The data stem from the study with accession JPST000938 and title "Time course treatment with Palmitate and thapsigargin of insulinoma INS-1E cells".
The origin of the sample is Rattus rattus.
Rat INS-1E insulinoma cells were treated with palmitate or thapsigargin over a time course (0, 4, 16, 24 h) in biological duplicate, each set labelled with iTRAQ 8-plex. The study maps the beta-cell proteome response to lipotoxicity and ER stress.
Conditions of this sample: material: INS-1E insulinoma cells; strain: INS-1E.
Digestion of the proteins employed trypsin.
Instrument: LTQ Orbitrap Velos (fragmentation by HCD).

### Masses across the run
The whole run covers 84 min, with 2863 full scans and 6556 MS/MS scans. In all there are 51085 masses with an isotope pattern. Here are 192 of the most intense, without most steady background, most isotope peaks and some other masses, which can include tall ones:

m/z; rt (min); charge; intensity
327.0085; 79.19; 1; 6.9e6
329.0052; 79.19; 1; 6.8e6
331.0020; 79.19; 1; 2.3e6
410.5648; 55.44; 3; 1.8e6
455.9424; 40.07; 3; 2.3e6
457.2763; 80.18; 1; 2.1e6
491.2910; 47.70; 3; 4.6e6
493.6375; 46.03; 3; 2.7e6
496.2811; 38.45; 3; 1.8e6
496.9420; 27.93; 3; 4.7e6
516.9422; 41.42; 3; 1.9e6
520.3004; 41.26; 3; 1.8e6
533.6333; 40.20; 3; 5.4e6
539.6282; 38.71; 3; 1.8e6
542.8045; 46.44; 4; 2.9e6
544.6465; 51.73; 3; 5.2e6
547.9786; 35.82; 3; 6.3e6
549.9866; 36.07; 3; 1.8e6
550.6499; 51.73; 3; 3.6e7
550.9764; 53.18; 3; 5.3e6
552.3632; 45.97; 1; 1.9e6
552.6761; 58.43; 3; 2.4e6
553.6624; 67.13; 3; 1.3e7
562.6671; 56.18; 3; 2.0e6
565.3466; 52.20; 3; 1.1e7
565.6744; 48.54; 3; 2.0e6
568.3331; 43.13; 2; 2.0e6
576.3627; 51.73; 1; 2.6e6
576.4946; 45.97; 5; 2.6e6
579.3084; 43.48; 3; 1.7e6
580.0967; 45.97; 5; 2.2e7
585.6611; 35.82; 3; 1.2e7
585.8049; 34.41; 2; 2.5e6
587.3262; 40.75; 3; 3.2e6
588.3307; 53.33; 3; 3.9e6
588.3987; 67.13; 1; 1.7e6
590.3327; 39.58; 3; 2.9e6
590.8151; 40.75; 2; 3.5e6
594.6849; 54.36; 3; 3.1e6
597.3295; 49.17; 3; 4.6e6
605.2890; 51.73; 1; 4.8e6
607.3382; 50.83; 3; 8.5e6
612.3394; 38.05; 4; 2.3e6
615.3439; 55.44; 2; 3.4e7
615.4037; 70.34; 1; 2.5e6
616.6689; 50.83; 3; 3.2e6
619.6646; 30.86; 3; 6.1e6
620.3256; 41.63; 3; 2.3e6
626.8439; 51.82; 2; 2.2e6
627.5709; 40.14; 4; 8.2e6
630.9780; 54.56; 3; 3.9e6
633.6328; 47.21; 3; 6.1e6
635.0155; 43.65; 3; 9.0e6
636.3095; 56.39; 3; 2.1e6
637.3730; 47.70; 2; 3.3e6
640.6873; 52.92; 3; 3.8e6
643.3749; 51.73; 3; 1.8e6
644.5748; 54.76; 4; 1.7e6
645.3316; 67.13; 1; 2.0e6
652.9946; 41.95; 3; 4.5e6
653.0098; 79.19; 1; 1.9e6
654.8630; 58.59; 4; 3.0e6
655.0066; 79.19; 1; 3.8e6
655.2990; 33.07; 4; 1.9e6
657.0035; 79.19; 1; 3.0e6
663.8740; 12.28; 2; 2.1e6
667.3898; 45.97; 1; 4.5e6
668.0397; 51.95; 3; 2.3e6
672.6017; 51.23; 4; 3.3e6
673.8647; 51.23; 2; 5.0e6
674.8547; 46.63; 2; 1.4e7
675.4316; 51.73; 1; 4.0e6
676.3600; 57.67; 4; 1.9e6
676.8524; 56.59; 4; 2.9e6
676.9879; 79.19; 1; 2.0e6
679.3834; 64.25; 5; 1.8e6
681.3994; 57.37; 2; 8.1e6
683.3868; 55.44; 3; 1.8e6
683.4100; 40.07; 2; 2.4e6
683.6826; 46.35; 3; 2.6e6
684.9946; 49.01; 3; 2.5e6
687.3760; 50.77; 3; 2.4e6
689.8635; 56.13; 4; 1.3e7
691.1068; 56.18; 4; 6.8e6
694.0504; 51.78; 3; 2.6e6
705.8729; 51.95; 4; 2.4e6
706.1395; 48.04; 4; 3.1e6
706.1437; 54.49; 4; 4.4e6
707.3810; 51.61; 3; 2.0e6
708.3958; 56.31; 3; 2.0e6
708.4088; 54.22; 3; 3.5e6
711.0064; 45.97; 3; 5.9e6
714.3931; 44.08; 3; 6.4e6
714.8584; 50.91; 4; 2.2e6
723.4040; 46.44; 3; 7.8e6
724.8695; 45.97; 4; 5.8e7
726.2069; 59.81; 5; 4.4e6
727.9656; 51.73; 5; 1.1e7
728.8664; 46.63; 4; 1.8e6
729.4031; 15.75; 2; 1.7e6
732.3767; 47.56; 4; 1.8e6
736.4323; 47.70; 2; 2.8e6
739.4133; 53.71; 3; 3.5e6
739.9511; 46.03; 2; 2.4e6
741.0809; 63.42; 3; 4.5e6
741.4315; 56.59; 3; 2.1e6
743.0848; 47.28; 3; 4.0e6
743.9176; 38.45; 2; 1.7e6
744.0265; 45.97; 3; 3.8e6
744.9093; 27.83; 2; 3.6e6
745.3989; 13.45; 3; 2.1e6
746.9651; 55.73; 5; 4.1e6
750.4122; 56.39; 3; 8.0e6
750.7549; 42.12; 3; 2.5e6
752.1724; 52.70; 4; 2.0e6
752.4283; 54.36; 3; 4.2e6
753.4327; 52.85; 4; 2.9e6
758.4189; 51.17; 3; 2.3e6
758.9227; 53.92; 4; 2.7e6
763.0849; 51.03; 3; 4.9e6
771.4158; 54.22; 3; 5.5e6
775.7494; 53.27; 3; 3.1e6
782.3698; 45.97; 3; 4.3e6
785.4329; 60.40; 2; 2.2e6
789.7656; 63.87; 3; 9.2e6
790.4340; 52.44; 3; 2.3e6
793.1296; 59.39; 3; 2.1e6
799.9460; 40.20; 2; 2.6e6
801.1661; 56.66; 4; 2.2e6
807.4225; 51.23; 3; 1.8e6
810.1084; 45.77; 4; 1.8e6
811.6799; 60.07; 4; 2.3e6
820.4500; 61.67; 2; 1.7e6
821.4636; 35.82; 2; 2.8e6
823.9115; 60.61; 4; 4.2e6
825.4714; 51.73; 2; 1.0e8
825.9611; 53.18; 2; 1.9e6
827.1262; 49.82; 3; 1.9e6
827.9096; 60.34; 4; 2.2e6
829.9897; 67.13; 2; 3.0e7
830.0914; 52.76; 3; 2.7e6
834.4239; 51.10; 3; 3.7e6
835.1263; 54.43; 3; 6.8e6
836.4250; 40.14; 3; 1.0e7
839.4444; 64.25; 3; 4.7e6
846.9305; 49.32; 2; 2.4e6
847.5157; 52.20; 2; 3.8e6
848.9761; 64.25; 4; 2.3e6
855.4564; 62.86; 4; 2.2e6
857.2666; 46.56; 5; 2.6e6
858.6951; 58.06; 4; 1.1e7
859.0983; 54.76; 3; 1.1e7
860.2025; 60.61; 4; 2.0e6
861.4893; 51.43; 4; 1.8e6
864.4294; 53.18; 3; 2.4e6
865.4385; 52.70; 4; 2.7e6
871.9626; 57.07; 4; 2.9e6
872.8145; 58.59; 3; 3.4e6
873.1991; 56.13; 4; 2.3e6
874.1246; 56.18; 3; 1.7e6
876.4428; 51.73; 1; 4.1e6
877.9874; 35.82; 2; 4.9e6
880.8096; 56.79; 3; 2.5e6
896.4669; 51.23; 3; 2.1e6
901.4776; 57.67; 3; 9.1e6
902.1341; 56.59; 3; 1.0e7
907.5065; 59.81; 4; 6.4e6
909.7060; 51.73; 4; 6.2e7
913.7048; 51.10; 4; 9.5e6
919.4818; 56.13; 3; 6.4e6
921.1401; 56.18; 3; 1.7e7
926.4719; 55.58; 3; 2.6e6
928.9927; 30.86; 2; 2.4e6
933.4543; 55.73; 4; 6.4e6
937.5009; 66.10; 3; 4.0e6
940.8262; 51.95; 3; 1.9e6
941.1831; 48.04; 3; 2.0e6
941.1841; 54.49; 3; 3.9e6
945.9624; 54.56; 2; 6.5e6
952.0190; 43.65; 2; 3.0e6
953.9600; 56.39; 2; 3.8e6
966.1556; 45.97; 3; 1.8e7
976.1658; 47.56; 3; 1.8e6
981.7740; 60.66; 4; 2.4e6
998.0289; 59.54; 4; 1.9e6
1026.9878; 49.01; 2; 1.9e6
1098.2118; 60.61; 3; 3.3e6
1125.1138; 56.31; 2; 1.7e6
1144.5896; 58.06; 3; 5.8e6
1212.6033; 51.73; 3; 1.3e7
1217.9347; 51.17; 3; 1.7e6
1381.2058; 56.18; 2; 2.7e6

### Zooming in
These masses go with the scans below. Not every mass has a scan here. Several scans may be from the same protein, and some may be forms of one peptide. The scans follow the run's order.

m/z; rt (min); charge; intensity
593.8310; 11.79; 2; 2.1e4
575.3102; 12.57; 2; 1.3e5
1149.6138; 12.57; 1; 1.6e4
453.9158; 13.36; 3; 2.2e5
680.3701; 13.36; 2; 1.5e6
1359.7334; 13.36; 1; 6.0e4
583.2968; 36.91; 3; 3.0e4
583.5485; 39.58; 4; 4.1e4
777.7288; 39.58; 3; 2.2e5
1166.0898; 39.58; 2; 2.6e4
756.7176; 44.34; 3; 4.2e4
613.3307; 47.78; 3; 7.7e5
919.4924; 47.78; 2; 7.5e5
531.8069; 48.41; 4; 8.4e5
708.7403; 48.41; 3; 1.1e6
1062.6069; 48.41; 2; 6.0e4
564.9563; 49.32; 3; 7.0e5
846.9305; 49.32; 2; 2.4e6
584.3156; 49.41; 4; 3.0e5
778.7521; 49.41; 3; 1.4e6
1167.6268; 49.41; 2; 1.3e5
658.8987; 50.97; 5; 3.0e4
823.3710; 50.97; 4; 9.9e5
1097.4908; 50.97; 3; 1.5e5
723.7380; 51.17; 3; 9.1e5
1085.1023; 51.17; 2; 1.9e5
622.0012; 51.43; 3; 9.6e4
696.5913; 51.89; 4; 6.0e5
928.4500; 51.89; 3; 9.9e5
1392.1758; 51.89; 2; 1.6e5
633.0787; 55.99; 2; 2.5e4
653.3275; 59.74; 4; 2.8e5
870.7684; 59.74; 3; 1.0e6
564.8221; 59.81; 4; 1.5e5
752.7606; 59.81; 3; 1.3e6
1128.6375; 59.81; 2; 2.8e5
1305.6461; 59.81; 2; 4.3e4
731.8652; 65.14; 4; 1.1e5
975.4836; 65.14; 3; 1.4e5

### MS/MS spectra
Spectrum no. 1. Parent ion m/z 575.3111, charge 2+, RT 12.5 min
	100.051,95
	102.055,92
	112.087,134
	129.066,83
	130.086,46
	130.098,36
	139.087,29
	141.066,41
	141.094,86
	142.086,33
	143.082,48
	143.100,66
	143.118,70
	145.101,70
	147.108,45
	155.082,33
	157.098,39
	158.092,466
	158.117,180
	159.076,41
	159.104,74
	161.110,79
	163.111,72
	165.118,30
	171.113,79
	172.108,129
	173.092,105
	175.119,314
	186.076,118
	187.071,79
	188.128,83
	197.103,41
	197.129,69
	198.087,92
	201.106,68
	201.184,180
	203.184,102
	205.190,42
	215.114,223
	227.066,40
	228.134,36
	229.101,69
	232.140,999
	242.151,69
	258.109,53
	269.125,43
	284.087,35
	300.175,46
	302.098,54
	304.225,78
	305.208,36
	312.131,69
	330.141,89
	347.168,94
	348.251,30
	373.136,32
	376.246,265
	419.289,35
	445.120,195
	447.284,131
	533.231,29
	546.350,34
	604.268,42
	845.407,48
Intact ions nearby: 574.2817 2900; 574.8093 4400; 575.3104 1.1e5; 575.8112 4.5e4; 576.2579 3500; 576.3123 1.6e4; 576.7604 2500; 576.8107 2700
Assignments: 232.140 = y_2+; 158.092 = y_1-NH3+; 175.119 = y_1+; 376.246 = b_1+; 215.114 = y_2-NH3+; 112.087 = imm(R-NH3); 447.284 = b_2+; 347.168 = y_3+; 102.055 = imm(E); 330.141 = y_3-NH3+; 129.066 = internal-AG; 171.113 = internal-AV; 187.071 = internal-GE; 143.118 = internal-AV-CO; 242.151 = internal-AVA; 302.098 = internal-GED; 258.109 = internal-AGE; 604.268 = y_6+; 159.076 = internal-GE-CO; 228.134 = internal-VAG; 305.208 = cleaved tag; 284.087 = internal-GED-H2O; 419.289 = a_2+; 546.350 = b_3+; 373.136 = internal-AGED; 348.251 = a_1+; 533.231 = y_5+
Call: (itraq8)-AAVAGEDGR
Confidence: secure
From: Heterogeneous nuclear ribonucleoprotein C (Hnrnpc, G3V9R8, Rattus norvegicus)

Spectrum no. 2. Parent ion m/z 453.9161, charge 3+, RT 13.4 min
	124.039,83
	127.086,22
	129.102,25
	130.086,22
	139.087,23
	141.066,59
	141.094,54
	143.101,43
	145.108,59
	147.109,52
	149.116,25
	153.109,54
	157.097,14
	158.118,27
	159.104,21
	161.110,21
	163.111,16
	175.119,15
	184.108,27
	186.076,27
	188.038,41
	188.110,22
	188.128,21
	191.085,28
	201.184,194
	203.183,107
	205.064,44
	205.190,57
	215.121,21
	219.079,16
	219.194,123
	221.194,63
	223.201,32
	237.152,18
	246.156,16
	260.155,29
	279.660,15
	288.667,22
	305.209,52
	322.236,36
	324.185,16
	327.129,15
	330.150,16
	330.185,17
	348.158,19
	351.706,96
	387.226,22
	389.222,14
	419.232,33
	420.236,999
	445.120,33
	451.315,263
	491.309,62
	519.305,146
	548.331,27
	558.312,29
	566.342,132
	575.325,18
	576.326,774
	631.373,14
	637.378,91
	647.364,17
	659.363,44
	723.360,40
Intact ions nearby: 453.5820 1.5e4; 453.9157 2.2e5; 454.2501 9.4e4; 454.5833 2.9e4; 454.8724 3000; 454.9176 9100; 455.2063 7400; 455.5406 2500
Assignments: 420.236 = b_1+; 576.326 = b_3+; 451.315 = y_1+; 519.305 = b_2+; 566.342 = y_2+; 637.378 = y_3+; 491.309 = a_2+; 305.209 = cleaved tag; 659.363 = b_4-CH4SO+; 205.064 = internal-GM(ox); 723.360 = b_4+; 558.312 = b_3-H2O+; 191.085 = internal-M(ox)A-CO; 548.331 = a_3+; 129.102 = internal-VG-CO; 219.079 = internal-M(ox)A; 157.097 = internal-VG
Call: (itraq8)-DVGM(ox)ADK(itraq8)
Confidence: secure
From: Dynactin subunit 4 (Dctn4, Q9QUR2, Rattus norvegicus)

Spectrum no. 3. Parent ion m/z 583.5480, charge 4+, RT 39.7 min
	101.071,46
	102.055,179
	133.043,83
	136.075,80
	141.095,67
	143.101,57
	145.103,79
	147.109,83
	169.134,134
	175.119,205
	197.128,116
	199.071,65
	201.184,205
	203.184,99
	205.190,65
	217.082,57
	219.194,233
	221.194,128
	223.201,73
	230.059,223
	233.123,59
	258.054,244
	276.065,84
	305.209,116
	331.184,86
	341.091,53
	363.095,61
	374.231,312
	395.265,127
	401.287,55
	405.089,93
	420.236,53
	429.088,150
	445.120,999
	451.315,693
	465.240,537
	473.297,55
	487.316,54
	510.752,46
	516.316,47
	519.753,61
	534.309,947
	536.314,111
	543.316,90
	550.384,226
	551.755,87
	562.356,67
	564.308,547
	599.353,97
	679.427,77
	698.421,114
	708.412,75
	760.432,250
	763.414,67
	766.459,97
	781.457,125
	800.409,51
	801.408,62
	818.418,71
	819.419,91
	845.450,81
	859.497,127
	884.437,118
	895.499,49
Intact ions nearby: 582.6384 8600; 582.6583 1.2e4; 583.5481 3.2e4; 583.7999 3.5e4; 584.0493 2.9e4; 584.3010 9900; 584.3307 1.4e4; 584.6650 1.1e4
Assignments: 451.315 = y_1+; 564.308 = b_2+; 465.240 = b_1+; 760.432 = b_4+; 550.384 = y_2+; 102.055 = imm(E); 859.497 = b_5+; 395.265 = internal-VPVV; 884.437 = y_13++; 305.209 = cleaved tag; 536.314 = a_2+; 766.459 = y_4+; 133.043 = imm(C(cam)); 679.427 = y_3+; 363.095 = internal-C(cam)DS; 895.499 = y_5+; 101.071 = imm(Q)
Call: (itraq8)-C(cam)VPVVC(cam)DSSQESEVK(itraq8)
Confidence: secure
From: Dehydrogenase/reductase SDR family member 1 (Dhrs1, F7F1T8, Rattus norvegicus)

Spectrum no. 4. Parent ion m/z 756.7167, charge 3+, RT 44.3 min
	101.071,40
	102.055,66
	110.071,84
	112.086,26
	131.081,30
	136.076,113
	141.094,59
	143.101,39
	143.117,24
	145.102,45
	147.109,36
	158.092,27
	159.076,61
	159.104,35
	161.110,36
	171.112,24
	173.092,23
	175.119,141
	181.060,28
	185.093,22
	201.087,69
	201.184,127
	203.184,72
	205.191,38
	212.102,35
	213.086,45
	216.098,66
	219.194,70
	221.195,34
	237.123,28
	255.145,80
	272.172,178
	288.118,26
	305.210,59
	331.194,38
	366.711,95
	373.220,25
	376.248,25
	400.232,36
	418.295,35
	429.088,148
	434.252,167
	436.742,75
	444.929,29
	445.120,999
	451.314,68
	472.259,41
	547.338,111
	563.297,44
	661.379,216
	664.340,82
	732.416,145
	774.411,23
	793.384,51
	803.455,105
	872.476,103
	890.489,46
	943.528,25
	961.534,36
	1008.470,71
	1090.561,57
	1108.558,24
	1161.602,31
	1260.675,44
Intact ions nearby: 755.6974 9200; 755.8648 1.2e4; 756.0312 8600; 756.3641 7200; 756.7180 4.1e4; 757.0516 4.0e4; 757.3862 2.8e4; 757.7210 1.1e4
Assignments: 661.379 = b_3+; 272.172 = y_2+; 434.252 = b_1+; 732.416 = b_4+; 175.119 = y_1+; 136.076 = imm(Y); 547.338 = b_2+; 803.455 = b_5+; 872.476 = b_6-H2O+; 664.340 = y_5+; 255.145 = y_2-NH3+; 1008.470 = y_8+; 102.055 = imm(E); 305.210 = cleaved tag; 1090.561 = b_8+; 793.384 = y_6+; 890.489 = b_6+; 563.297 = y_4+; 1260.675 = b_10+; 101.071 = imm(Q); 400.232 = y_3+; 961.534 = b_7+; 1161.602 = b_9+; 158.092 = y_1-NH3+; 288.118 = internal-SAE; 112.086 = imm(R-NH3); 943.528 = b_7-H2O+
Call: (itraq8)-ELNAASAEAVSQETYQPR
Confidence: secure
From: Transcription activation suppressor family member 2 (Tasor2, D3ZVI2, Rattus norvegicus)

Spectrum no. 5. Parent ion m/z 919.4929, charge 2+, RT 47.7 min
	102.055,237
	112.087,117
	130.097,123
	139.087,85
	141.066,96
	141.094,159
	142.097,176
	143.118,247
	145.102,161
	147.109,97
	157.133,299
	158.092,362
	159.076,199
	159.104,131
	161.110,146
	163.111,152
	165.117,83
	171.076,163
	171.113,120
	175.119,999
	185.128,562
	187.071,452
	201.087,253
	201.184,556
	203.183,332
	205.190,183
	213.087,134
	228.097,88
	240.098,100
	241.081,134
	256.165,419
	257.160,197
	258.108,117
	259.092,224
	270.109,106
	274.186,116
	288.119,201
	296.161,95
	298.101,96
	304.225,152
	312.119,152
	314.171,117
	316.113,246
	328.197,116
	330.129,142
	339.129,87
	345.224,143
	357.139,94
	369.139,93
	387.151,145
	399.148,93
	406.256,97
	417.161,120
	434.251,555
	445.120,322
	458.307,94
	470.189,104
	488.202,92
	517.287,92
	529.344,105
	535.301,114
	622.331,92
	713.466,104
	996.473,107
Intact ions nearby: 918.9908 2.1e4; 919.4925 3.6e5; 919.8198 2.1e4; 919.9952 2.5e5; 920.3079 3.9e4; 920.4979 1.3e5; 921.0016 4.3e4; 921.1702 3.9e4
Assignments: 175.119 = y_1+; 434.251 = b_1+; 256.165 = internal-ALA; 158.092 = y_1-NH3+; 316.113 = internal-GEE; 102.055 = imm(E); 288.119 = internal-TGE; 257.160 = y_2-NH3+; 312.119 = internal-EEA-H2O; 387.151 = internal-GEEA; 345.224 = y_3+; 330.129 = internal-EEA; 417.161 = internal-TGEE; 112.087 = imm(R-NH3); 314.171 = internal-EAL; 274.186 = y_2+; 328.197 = y_3-NH3+; 535.301 = b_2+; 996.473 = b_7+; 270.109 = internal-TGE-H2O; 529.344 = y_5+; 713.466 = y_7+; 406.256 = a_1+; 298.101 = internal-GEE-H2O; 296.161 = internal-EAL-H2O; 458.307 = y_4+; 622.331 = b_3+; 517.287 = b_2-H2O+
Call: (itraq8)-ETSSTGEEALALAVR
Confidence: secure
From: Nucleolar protein 6 (Nol6, A0A0G2QC27, Rattus norvegicus)

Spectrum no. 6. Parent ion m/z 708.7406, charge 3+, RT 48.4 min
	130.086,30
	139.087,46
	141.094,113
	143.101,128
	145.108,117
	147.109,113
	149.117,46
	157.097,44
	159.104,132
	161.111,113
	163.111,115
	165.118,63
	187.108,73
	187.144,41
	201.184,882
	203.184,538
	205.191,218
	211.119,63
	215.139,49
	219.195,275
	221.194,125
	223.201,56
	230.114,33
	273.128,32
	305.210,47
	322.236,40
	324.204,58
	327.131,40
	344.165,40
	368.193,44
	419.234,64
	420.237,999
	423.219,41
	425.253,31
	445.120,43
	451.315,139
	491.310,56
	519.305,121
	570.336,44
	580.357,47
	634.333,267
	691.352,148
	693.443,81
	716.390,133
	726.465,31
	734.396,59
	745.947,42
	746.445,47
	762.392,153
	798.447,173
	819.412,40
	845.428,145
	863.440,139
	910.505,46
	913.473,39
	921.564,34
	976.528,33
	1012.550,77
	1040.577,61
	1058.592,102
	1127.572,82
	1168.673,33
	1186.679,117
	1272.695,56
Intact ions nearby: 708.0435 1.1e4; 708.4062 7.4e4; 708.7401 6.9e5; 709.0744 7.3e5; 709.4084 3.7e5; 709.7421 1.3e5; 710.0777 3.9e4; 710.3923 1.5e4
Assignments: 420.237 = b_1+; 634.333 = b_3+; 762.392 = b_5+; 691.352 = b_4+; 845.428 = b_6-H2O+; 451.315 = y_1+; 863.440 = b_6+; 716.390 = b_11++; 519.305 = b_2+; 693.443 = y_3+; 734.396 = a_5+; 491.310 = a_2+; 746.445 = y_11++ M+1; 305.210 = cleaved tag; 580.357 = y_2+; 745.947 = y_11++; 921.564 = y_5+; 976.528 = b_7+; 230.114 = internal-GAT
Call: (itraq8)-DVDGATLARLDLEK(itraq8)
Confidence: secure
From: Alpha-internexin (Ina, P23565, Rattus norvegicus)

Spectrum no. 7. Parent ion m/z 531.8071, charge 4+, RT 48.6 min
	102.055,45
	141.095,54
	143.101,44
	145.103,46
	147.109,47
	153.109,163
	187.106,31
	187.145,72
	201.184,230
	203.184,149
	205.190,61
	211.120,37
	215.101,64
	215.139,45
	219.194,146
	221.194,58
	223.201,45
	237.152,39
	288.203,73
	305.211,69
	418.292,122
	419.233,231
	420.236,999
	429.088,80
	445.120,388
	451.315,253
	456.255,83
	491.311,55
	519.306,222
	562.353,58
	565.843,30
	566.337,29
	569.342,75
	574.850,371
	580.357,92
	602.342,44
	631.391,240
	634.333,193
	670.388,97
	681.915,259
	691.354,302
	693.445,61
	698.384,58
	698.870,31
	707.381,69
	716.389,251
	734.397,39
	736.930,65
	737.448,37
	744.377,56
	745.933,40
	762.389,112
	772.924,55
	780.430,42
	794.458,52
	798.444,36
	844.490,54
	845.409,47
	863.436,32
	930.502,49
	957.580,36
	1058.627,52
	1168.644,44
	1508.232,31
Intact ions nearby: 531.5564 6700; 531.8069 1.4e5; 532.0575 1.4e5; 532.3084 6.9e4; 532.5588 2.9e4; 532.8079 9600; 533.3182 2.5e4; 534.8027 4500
Same neutral mass as scan 6, in a different charge state and at about the same time. The peaks in common include that scan's b_4+, b_5+, b_6+, b_11++, y_1+, y_2+, y_3+ and y_11++.
Assignments: 420.236 = b_1+; 574.850 = y_7++; 691.354 = b_4+; 681.915 = y_9++; 451.315 = y_1+; 716.389 = b_11++; 631.391 = y_8++; 519.306 = b_2+; 634.333 = b_3+; 762.389 = b_5+; 580.357 = y_2+; 456.255 = internal-ARLD; 187.145 = internal-TL-CO; 305.211 = cleaved tag; 707.381 = b_11-H2O++; 736.930 = y_11-H2O++; 215.101 = internal-VD; 693.445 = y_3+; 562.353 = y_2-H2O+; 744.377 = b_5-H2O+; 491.311 = a_2+; 772.924 = b_12++; 794.458 = y_12-H2O++; 102.055 = imm(E); 215.139 = internal-TL; 602.342 = b_9++; 745.933 = y_11++; 734.397 = a_5+; 863.436 = b_6+; 187.106 = internal-VD-CO; 565.843 = y_7-H2O++; 566.337 = y_7-NH3++
Call: (itraq8)-DVDGATLARLDLEK(itraq8)
Confidence: secure
From: Alpha-internexin (Ina, P23565, Rattus norvegicus)

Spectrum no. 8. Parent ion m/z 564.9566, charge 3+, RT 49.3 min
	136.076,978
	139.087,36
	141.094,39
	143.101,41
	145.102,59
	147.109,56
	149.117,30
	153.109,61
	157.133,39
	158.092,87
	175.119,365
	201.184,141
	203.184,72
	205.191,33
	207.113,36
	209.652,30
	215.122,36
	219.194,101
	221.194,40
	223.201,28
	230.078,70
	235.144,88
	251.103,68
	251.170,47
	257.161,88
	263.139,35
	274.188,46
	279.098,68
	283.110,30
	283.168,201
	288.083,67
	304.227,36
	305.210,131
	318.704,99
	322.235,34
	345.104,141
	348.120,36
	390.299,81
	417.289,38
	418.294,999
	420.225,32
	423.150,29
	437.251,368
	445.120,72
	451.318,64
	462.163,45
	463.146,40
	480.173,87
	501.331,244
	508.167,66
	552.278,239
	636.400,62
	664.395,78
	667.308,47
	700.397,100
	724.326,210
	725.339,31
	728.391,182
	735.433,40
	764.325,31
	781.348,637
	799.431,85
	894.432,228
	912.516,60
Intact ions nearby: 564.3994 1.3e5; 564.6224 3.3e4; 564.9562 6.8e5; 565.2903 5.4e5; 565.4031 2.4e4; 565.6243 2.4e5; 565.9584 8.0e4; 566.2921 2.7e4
Assignments: 418.294 = b_1+; 136.076 = imm(Y); 781.348 = y_7+; 437.251 = y_3+; 175.119 = y_1+; 501.331 = b_2-CH4SO+; 552.278 = y_4+; 894.432 = y_8+; 724.326 = y_6+; 728.391 = b_3+; 345.104 = internal-GGDD; 305.210 = cleaved tag; 700.397 = a_3+; 257.161 = y_2-NH3+; 235.144 = internal-YV-CO; 158.092 = y_1-NH3+; 799.431 = b_4+; 390.299 = a_1+; 664.395 = b_3-CH4SO+; 230.078 = internal-GGD; 279.098 = internal-DY; 251.103 = internal-DY-CO; 288.083 = internal-GDD; 912.516 = b_5+; 667.308 = y_5+; 274.188 = y_2+; 735.433 = b_4-CH4SO+; 263.139 = internal-YV; 420.225 = y_3-NH3+; 764.325 = y_7-NH3+; 725.339 = y_6+ M+1
Call: (itraq8)-LM(ox)YAIGGDDYVR
Confidence: secure
From: Prenylcysteine oxidase 1 (Pcyox1, Q99ML5, Rattus norvegicus)

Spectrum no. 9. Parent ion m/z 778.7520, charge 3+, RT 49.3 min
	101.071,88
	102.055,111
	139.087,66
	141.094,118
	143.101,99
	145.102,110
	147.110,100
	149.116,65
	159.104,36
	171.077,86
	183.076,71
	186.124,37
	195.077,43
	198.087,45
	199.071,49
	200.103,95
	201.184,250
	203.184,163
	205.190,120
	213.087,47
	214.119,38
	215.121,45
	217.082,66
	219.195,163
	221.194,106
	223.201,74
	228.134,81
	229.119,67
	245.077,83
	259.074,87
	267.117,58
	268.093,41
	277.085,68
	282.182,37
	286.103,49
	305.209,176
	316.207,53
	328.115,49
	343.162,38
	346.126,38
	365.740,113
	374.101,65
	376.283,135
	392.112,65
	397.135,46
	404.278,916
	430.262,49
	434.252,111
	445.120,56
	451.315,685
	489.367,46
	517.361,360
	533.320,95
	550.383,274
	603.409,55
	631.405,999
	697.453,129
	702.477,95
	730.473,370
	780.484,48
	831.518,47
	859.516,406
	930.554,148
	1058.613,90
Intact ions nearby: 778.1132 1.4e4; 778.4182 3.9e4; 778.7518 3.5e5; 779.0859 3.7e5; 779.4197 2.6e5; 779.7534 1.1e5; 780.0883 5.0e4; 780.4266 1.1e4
Assignments: 631.405 = b_3+; 404.278 = b_1+; 451.315 = y_1+; 859.516 = b_5+; 730.473 = b_4+; 517.361 = b_2+; 550.383 = y_2+; 305.209 = cleaved tag; 930.554 = b_6+; 376.283 = a_1+; 697.453 = y_3+; 102.055 = imm(E); 200.103 = internal-AQ; 702.477 = a_4+; 1058.613 = b_7+; 101.071 = imm(Q); 259.074 = internal-EM(ox)-H2O; 245.077 = internal-DE; 228.134 = internal-LN; 277.085 = internal-EM(ox); 229.119 = internal-VE; 217.082 = internal-TD; 374.101 = internal-DEM(ox)-H2O; 392.112 = internal-DEM(ox); 603.409 = a_3+; 199.071 = internal-TD-H2O; 328.115 = internal-TDE-H2O; 780.484 = y_4-CH4SO+; 831.518 = a_5+; 489.367 = a_2+; 346.126 = internal-TDE; 214.119 = internal-NV; 343.162 = internal-NVE; 186.124 = internal-NV-CO
Call: (itraq8)-VLNVEAQSTDEM(ox)FVK(itraq8)
Confidence: secure
From: Leukocyte surface antigen CD47 (Cd47, P97829, Rattus norvegicus)

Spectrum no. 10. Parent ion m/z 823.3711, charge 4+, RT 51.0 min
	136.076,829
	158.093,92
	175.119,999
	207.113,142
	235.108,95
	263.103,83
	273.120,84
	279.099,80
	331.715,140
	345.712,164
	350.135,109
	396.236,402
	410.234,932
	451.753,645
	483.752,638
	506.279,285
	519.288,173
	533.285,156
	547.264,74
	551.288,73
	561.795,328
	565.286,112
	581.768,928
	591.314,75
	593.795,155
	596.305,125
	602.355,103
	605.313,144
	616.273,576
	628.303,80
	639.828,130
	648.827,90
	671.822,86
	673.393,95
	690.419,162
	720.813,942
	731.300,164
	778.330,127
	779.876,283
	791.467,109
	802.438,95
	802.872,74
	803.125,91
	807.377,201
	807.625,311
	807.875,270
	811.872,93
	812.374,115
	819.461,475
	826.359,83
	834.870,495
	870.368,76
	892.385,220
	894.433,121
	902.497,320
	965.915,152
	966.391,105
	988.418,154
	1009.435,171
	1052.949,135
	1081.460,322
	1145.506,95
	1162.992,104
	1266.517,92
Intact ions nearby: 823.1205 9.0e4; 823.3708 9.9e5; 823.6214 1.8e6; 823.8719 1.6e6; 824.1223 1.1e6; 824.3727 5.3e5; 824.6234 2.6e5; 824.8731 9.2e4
Assignments: 175.119 = y_1+; 720.813 = y_10++; 410.234 = b_5++; 581.768 = y_8++; 136.076 = imm(Y); 483.752 = b_6++; 616.273 = y_4+; 834.870 = y_12++; 819.461 = b_5+; 1081.460 = y_17++; 902.497 = b_6-CH4SO+; 807.625 = p-CH4SO++++ M+1; 807.875 = p-CH4SO++++ M+2; 892.385 = y_13++; 807.377 = p-CH4SO++++; 1009.435 = y_15++; 731.300 = y_5+; 345.712 = b_4++; 690.419 = b_4+; 593.795 = b_8++; 965.915 = y_14++; 207.113 = internal-SF-CO; 1052.949 = y_16++; 778.330 = y_11++; 812.374 = b_12++ M+1; 565.286 = b_7++; 791.467 = a_5+; 350.135 = internal-SFD; 1162.992 = y_18++; 602.355 = b_3-NH3+; 1145.506 = y_8-NH3+; 235.108 = internal-SF; 802.438 = b_5-NH3+; 673.393 = b_4-NH3+; 811.872 = b_12++; 158.093 = y_1-NH3+; 671.822 = b_10-H2O++; 273.120 = y_2-NH3+; 263.103 = internal-FD; 826.359 = y_12-NH3++; 279.099 = internal-DY; 628.303 = b_9-H2O++; 870.368 = y_6-NH3+; 802.872 = b_12-H2O++; 547.264 = internal-DFQR
Call: (itraq8)-RSAAEM(ox)YGSSFDLDYDFQRDYYDR
Confidence: secure
From: Heterogeneous nuclear ribonucleoprotein C (Hnrnpc, G3V9R8, Rattus norvegicus)

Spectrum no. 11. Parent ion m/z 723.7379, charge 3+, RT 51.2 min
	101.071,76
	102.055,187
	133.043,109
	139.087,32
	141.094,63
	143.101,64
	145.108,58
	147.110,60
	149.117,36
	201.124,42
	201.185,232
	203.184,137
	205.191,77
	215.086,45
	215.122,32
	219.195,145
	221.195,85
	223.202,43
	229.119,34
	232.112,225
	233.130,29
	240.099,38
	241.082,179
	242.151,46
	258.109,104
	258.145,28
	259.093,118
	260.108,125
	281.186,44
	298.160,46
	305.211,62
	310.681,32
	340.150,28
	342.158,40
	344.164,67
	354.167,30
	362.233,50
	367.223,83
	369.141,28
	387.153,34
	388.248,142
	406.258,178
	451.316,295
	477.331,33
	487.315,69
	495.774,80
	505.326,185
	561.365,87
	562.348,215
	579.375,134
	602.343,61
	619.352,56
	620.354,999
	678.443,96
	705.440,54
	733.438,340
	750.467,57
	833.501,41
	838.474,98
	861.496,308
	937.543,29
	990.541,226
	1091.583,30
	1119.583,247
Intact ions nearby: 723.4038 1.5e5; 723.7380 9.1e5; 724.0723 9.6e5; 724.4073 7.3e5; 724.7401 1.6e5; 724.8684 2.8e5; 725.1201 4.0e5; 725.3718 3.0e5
Assignments: 620.354 = b_3+; 733.438 = b_4+; 861.496 = b_5+; 451.316 = y_1+; 1119.583 = b_7+; 990.541 = b_6+; 232.112 = internal-VC(cam)-CO; 562.348 = y_2-NH3+; 102.055 = imm(E); 505.326 = b_2+; 241.082 = internal-EE-H2O; 406.258 = b_1+; 579.375 = y_2+; 260.108 = internal-VC(cam); 259.093 = internal-EE; 133.043 = imm(C(cam)); 258.109 = internal-QE; 838.474 = y_4+; 678.443 = y_3+; 561.365 = y_2-H2O+; 101.071 = imm(Q); 487.315 = b_2-H2O+; 305.211 = cleaved tag; 602.343 = b_3-H2O+; 705.440 = a_4+; 242.151 = internal-LQ; 201.124 = internal-DL-CO; 833.501 = a_5+; 240.099 = internal-QE-H2O; 229.119 = internal-DL; 387.153 = internal-QEE; 477.331 = a_2+; 1091.583 = a_7+; 937.543 = y_5+; 369.141 = internal-QEE-H2O
Call: (itraq8)-TVDLQEELVC(cam)VQK(itraq8)
Confidence: secure
From: Golgin B1 (Golgb1, G3V6A8, Rattus norvegicus)

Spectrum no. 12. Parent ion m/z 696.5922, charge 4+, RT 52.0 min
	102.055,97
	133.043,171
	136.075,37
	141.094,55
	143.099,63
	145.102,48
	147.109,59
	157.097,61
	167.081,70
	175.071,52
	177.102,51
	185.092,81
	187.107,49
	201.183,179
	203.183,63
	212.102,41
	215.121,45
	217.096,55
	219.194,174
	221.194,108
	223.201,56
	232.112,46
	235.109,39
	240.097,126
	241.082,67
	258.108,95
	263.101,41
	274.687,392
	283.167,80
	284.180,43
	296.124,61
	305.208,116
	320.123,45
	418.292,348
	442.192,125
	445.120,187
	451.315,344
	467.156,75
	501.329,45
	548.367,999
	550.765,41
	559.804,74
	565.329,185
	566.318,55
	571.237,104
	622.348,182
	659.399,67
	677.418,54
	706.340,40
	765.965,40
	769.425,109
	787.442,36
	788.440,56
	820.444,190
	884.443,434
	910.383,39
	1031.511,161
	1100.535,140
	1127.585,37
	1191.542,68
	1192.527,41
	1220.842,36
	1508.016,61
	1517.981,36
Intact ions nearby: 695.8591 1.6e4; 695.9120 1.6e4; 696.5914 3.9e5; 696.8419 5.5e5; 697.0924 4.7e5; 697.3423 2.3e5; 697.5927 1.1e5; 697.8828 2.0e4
Assignments: 548.367 = y_2+; 884.443 = b_5+; 274.687 = y_2++; 418.292 = b_1+; 451.315 = y_1+; 820.444 = b_5-CH4SO+; 565.329 = b_2+; 622.348 = b_3+; 133.043 = imm(C(cam)); 1031.511 = b_6+; 240.097 = internal-EQ-H2O; 442.192 = internal-PSEQ; 305.208 = cleaved tag; 769.425 = b_4+; 571.237 = internal-PSEQE; 102.055 = imm(E); 258.108 = internal-EQ; 185.092 = internal-PS; 467.156 = internal-M(ox)GFD; 559.804 = y_7++; 167.081 = internal-PS-H2O; 1191.542 = b_7+; 659.399 = y_3-H2O+; 157.097 = internal-PS-CO; 788.440 = y_4-NH3+; 175.071 = internal-SS; 187.107 = internal-VS; 320.123 = internal-GFD; 501.329 = b_2-CH4SO+; 263.101 = internal-FD; 212.102 = internal-NP; 1192.527 = b_7+ M+1; 235.109 = internal-FD-CO
Call: (itraq8)-IM(ox)GFDFC(cam)VSSSNPSEQEPK(itraq8)
Confidence: secure
From: SCY1-like protein 2 (Scyl2, A0A0G2JVC2, Rattus norvegicus)

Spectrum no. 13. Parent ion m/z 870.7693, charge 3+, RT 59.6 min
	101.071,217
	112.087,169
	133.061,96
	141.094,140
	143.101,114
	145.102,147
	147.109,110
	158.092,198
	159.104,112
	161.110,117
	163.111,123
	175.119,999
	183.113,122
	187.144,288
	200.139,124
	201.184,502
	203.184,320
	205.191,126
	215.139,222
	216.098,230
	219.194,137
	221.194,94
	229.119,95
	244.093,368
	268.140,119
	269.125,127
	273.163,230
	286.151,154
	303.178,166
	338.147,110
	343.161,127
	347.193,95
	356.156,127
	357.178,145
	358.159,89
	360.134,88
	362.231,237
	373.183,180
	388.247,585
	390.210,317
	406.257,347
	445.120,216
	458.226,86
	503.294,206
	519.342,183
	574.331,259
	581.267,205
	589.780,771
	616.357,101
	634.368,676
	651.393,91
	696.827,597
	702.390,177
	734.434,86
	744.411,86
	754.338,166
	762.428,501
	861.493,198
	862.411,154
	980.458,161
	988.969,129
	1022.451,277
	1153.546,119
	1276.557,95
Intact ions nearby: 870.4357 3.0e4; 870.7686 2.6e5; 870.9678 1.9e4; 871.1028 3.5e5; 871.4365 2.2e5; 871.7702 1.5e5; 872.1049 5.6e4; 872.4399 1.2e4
Assignments: 175.119 = y_1+; 589.780 = y_9++; 634.368 = b_3+; 696.827 = y_11++; 762.428 = b_4+; 244.093 = internal-DQ; 406.257 = b_1+; 390.210 = y_3+; 1022.451 = y_8+; 574.331 = y_5+; 216.098 = internal-SQ; 101.071 = imm(Q); 503.294 = y_4+; 581.267 = y_9-NH3++; 861.493 = b_5+; 158.092 = y_1-NH3+; 519.342 = b_2+; 373.183 = y_3-NH3+; 702.390 = y_6+; 112.087 = imm(R-NH3); 754.338 = y_12++; 303.178 = y_2+; 980.458 = y_16-NH3++; 286.151 = y_2-NH3+; 357.178 = internal-LDQ; 988.969 = y_16++; 343.161 = internal-DQV; 616.357 = b_3-H2O+; 229.119 = internal-LD; 1276.557 = y_10-NH3+; 358.159 = internal-LED; 360.134 = internal-C(cam)QA; 734.434 = a_4+
Call: (itraq8)-TLDQVLEDVDRC(cam)C(cam)QALSQR
Confidence: secure
From: Metaxin-2 (Mtx2, F7FAZ7, Rattus norvegicus)

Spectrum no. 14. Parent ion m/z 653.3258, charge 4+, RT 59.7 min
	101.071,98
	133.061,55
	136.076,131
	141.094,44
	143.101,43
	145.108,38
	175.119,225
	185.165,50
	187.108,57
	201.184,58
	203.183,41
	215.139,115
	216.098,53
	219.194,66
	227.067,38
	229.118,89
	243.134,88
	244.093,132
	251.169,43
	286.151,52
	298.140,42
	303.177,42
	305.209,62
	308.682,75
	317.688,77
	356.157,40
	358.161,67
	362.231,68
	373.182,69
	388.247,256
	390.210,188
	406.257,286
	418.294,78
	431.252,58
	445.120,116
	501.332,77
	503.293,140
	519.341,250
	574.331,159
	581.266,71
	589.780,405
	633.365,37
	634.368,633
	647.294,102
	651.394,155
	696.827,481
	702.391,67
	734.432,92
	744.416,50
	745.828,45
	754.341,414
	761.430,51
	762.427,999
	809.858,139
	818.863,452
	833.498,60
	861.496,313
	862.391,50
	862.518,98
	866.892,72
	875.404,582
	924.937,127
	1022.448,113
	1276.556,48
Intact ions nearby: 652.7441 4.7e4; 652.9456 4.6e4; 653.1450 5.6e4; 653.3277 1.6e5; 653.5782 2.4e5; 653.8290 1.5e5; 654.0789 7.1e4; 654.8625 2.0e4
Same neutral mass as scan 13, in a different charge state and at about the same time. The peaks in common include scan 13's y_3+, y_4+, y_5+, y_6+, y_8+, y_9++, y_11++ and y_12++.
Assignments: 762.427 = b_4+; 634.368 = b_3+; 875.404 = y_14++; 696.827 = y_11++; 818.863 = y_13++; 754.341 = y_12++; 589.780 = y_9++; 861.496 = b_5+; 406.257 = b_1+; 519.341 = b_2+; 175.119 = y_1+; 390.210 = y_3+; 574.331 = y_5+; 503.293 = y_4+; 809.858 = y_13-H2O++; 244.093 = internal-DQ; 924.937 = y_15++; 215.139 = internal-LE-CO; 1022.448 = y_8+; 647.294 = y_10++; 101.071 = imm(Q); 734.432 = a_4+; 229.118 = internal-LD; 243.134 = internal-LE; 501.332 = b_2-H2O+; 866.892 = y_14-NH3++; 581.266 = y_9-NH3++; 373.182 = y_3-NH3+; 358.161 = internal-LED; 702.391 = y_6+; 305.209 = cleaved tag; 833.498 = a_5+; 216.098 = internal-SQ; 286.151 = y_2-NH3+; 744.416 = b_4-H2O+; 1276.556 = y_10-NH3+; 745.828 = y_12-NH3++; 303.177 = y_2+
Call: (itraq8)-TLDQVLEDVDRC(cam)C(cam)QALSQR
Confidence: secure
From: Metaxin-2 (Mtx2, F7FAZ7, Rattus norvegicus)

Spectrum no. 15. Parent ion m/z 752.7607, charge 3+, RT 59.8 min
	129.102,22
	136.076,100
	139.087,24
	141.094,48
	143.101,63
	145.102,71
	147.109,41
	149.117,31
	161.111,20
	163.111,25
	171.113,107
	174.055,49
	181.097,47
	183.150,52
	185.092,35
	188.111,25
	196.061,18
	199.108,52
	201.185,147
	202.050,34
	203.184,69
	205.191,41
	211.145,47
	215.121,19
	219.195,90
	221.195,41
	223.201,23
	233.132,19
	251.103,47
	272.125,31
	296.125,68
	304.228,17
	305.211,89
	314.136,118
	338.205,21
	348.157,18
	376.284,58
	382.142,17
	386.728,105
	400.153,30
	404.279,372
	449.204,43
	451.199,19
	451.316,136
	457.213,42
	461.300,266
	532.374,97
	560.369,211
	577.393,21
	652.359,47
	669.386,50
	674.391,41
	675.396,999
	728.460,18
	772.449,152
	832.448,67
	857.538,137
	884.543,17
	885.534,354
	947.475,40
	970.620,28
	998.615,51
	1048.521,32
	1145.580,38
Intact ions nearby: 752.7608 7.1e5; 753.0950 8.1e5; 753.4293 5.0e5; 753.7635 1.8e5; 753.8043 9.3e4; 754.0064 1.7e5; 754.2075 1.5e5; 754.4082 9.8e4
Assignments: 675.396 = b_4+; 404.279 = b_1+; 885.534 = b_6+; 461.300 = b_2+; 560.369 = b_3+; 772.449 = b_5+; 857.538 = a_6+; 451.316 = y_1+; 314.136 = internal-PTD; 171.113 = internal-PT-CO; 136.076 = imm(Y); 532.374 = a_3+; 305.211 = cleaved tag; 296.125 = internal-PTD-H2O; 832.448 = y_3+; 376.284 = a_1+; 183.150 = internal-PL-CO; 199.108 = internal-PT; 998.615 = b_7+; 669.386 = y_2+; 181.097 = internal-PT-H2O; 652.359 = y_2-NH3+; 211.145 = internal-PL; 947.475 = y_4+; 1145.580 = y_6+; 1048.521 = y_5+; 272.125 = internal-GVD; 970.620 = a_7+; 382.142 = internal-YW(diox)
Call: (itraq8)-VGVDPLIIPTDYW(diox)K(itraq8)
Confidence: probable
From: Xaa-Pro aminopeptidase 1 (Xpnpep1, O54975, Rattus norvegicus)

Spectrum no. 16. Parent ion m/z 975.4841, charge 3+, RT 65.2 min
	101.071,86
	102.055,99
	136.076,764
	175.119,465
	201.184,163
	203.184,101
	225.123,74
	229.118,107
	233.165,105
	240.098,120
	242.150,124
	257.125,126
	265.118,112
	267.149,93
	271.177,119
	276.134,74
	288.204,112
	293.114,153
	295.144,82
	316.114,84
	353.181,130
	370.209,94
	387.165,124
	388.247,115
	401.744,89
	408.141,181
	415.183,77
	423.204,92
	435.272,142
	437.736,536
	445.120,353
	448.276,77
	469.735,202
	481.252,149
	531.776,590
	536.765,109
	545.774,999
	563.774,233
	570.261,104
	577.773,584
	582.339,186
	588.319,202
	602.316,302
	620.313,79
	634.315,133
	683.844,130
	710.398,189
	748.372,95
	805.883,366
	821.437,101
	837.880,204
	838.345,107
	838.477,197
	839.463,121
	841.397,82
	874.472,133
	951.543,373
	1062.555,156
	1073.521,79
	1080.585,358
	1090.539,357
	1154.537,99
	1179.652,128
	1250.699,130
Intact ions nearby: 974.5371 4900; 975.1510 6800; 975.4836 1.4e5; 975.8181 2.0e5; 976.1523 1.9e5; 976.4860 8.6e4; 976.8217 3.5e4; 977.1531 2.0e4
Assignments: 136.076 = imm(Y); 577.773 = b_7++; 175.119 = y_1+; 951.543 = y_7+; 1080.585 = y_8+; 1090.539 = b_7-CH4SO+; 837.880 = b_11++; 469.735 = b_5++; 710.398 = y_5+; 582.339 = y_4+; 408.141 = internal-YED; 293.114 = internal-YE; 435.272 = y_3+; 634.315 = b_8++; 874.472 = b_5-CH4SO+; 1250.699 = y_10+; 353.181 = b_3-NH3++; 1179.652 = y_9+; 257.125 = internal-QQ; 242.150 = internal-LQ; 271.177 = y_2-NH3+; 288.204 = y_2+; 265.118 = internal-YE-CO; 229.118 = internal-VE; 821.437 = y_6-NH3+; 102.055 = imm(E); 1154.537 = b_7+; 370.209 = internal-LQQ; 267.149 = internal-FF-CO; 423.204 = internal-QFF; 101.071 = imm(Q); 316.114 = internal-EDA; 295.144 = internal-FF; 415.183 = internal-EDAV; 276.134 = internal-QF
Call: (itraq8)-M(ox)NRTDSEIYEDAVELQQFFIR
Confidence: secure
From: Polybromo 1 (Pbrm1, A0A8I5ZMW9, Rattus norvegicus)

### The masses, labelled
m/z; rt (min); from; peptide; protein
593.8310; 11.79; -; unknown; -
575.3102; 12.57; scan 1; (itraq8)-AAVAGEDGR; Hnrnpc
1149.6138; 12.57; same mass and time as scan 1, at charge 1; (itraq8)-AAVAGEDGR; Hnrnpc
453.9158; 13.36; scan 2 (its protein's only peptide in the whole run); (itraq8)-DVGM(ox)ADK(itraq8); Dctn4 (rests on one peptide)
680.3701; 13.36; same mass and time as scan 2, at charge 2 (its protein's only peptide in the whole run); (itraq8)-DVGM(ox)ADK(itraq8); Dctn4 (rests on one peptide)
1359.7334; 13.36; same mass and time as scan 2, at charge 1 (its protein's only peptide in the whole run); (itraq8)-DVGM(ox)ADK(itraq8); Dctn4 (rests on one peptide)
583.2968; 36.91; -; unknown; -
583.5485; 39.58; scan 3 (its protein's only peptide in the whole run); (itraq8)-C(cam)VPVVC(cam)DSSQESEVK(itraq8); Dhrs1 (rests on one peptide)
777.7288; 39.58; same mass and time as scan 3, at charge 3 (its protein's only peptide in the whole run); (itraq8)-C(cam)VPVVC(cam)DSSQESEVK(itraq8); Dhrs1 (rests on one peptide)
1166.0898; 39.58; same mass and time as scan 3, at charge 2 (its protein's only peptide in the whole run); (itraq8)-C(cam)VPVVC(cam)DSSQESEVK(itraq8); Dhrs1 (rests on one peptide)
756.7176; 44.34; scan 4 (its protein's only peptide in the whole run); (itraq8)-ELNAASAEAVSQETYQPR; Tasor2 (rests on one peptide)
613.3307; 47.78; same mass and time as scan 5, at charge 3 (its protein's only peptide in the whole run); (itraq8)-ETSSTGEEALALAVR; Nol6 (rests on one peptide)
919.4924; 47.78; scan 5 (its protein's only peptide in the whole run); (itraq8)-ETSSTGEEALALAVR; Nol6 (rests on one peptide)
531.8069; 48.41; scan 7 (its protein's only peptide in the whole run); (itraq8)-DVDGATLARLDLEK(itraq8); Ina (rests on one peptide)
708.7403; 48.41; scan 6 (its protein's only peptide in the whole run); (itraq8)-DVDGATLARLDLEK(itraq8); Ina (rests on one peptide)
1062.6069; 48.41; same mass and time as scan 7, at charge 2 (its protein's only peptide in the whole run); (itraq8)-DVDGATLARLDLEK(itraq8); Ina (rests on one peptide)
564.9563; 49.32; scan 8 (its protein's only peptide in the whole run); (itraq8)-LM(ox)YAIGGDDYVR; Pcyox1 (rests on one peptide)
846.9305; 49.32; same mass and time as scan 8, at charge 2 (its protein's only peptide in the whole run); (itraq8)-LM(ox)YAIGGDDYVR; Pcyox1 (rests on one peptide)
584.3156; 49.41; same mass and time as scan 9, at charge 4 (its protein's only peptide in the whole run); (itraq8)-VLNVEAQSTDEM(ox)FVK(itraq8); Cd47 (rests on one peptide)
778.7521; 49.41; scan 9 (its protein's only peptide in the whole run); (itraq8)-VLNVEAQSTDEM(ox)FVK(itraq8); Cd47 (rests on one peptide)
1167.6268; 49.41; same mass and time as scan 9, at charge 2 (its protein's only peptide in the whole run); (itraq8)-VLNVEAQSTDEM(ox)FVK(itraq8); Cd47 (rests on one peptide)
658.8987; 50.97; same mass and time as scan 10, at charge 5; (itraq8)-RSAAEM(ox)YGSSFDLDYDFQRDYYDR; Hnrnpc
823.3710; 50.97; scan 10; (itraq8)-RSAAEM(ox)YGSSFDLDYDFQRDYYDR; Hnrnpc
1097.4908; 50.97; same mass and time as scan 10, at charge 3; (itraq8)-RSAAEM(ox)YGSSFDLDYDFQRDYYDR; Hnrnpc
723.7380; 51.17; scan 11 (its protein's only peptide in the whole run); (itraq8)-TVDLQEELVC(cam)VQK(itraq8); Golgb1 (rests on one peptide)
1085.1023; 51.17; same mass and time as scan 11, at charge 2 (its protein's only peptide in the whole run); (itraq8)-TVDLQEELVC(cam)VQK(itraq8); Golgb1 (rests on one peptide)
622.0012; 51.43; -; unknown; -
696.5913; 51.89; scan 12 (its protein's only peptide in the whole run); (itraq8)-IM(ox)GFDFC(cam)VSSSNPSEQEPK(itraq8); Scyl2 (rests on one peptide)
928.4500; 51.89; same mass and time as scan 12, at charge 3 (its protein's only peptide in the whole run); (itraq8)-IM(ox)GFDFC(cam)VSSSNPSEQEPK(itraq8); Scyl2 (rests on one peptide)
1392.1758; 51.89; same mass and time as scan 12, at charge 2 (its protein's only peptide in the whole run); (itraq8)-IM(ox)GFDFC(cam)VSSSNPSEQEPK(itraq8); Scyl2 (rests on one peptide)
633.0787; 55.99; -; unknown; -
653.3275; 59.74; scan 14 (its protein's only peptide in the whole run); (itraq8)-TLDQVLEDVDRC(cam)C(cam)QALSQR; Mtx2 (rests on one peptide)
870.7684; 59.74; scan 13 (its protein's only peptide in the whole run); (itraq8)-TLDQVLEDVDRC(cam)C(cam)QALSQR; Mtx2 (rests on one peptide)
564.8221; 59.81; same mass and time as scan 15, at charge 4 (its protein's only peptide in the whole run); (itraq8)-VGVDPLIIPTDYW(diox)K(itraq8); Xpnpep1 (rests on one peptide)
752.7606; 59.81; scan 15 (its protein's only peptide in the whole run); (itraq8)-VGVDPLIIPTDYW(diox)K(itraq8); Xpnpep1 (rests on one peptide)
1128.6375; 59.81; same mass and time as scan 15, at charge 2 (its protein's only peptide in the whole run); (itraq8)-VGVDPLIIPTDYW(diox)K(itraq8); Xpnpep1 (rests on one peptide)
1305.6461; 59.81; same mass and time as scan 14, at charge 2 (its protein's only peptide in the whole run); (itraq8)-TLDQVLEDVDRC(cam)C(cam)QALSQR; Mtx2 (rests on one peptide)
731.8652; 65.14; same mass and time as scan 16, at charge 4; (itraq8)-M(ox)NRTDSEIYEDAVELQQFFIR; Pbrm1
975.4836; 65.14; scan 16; (itraq8)-M(ox)NRTDSEIYEDAVELQQFFIR; Pbrm1

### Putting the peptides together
- Scans 1 and 10: 2 peptides of Heterogeneous nuclear ribonucleoprotein C (Hnrnpc, G3V9R8, Rattus norvegicus). These scans cover residues 65-73 and 99-122 of its 298 residues.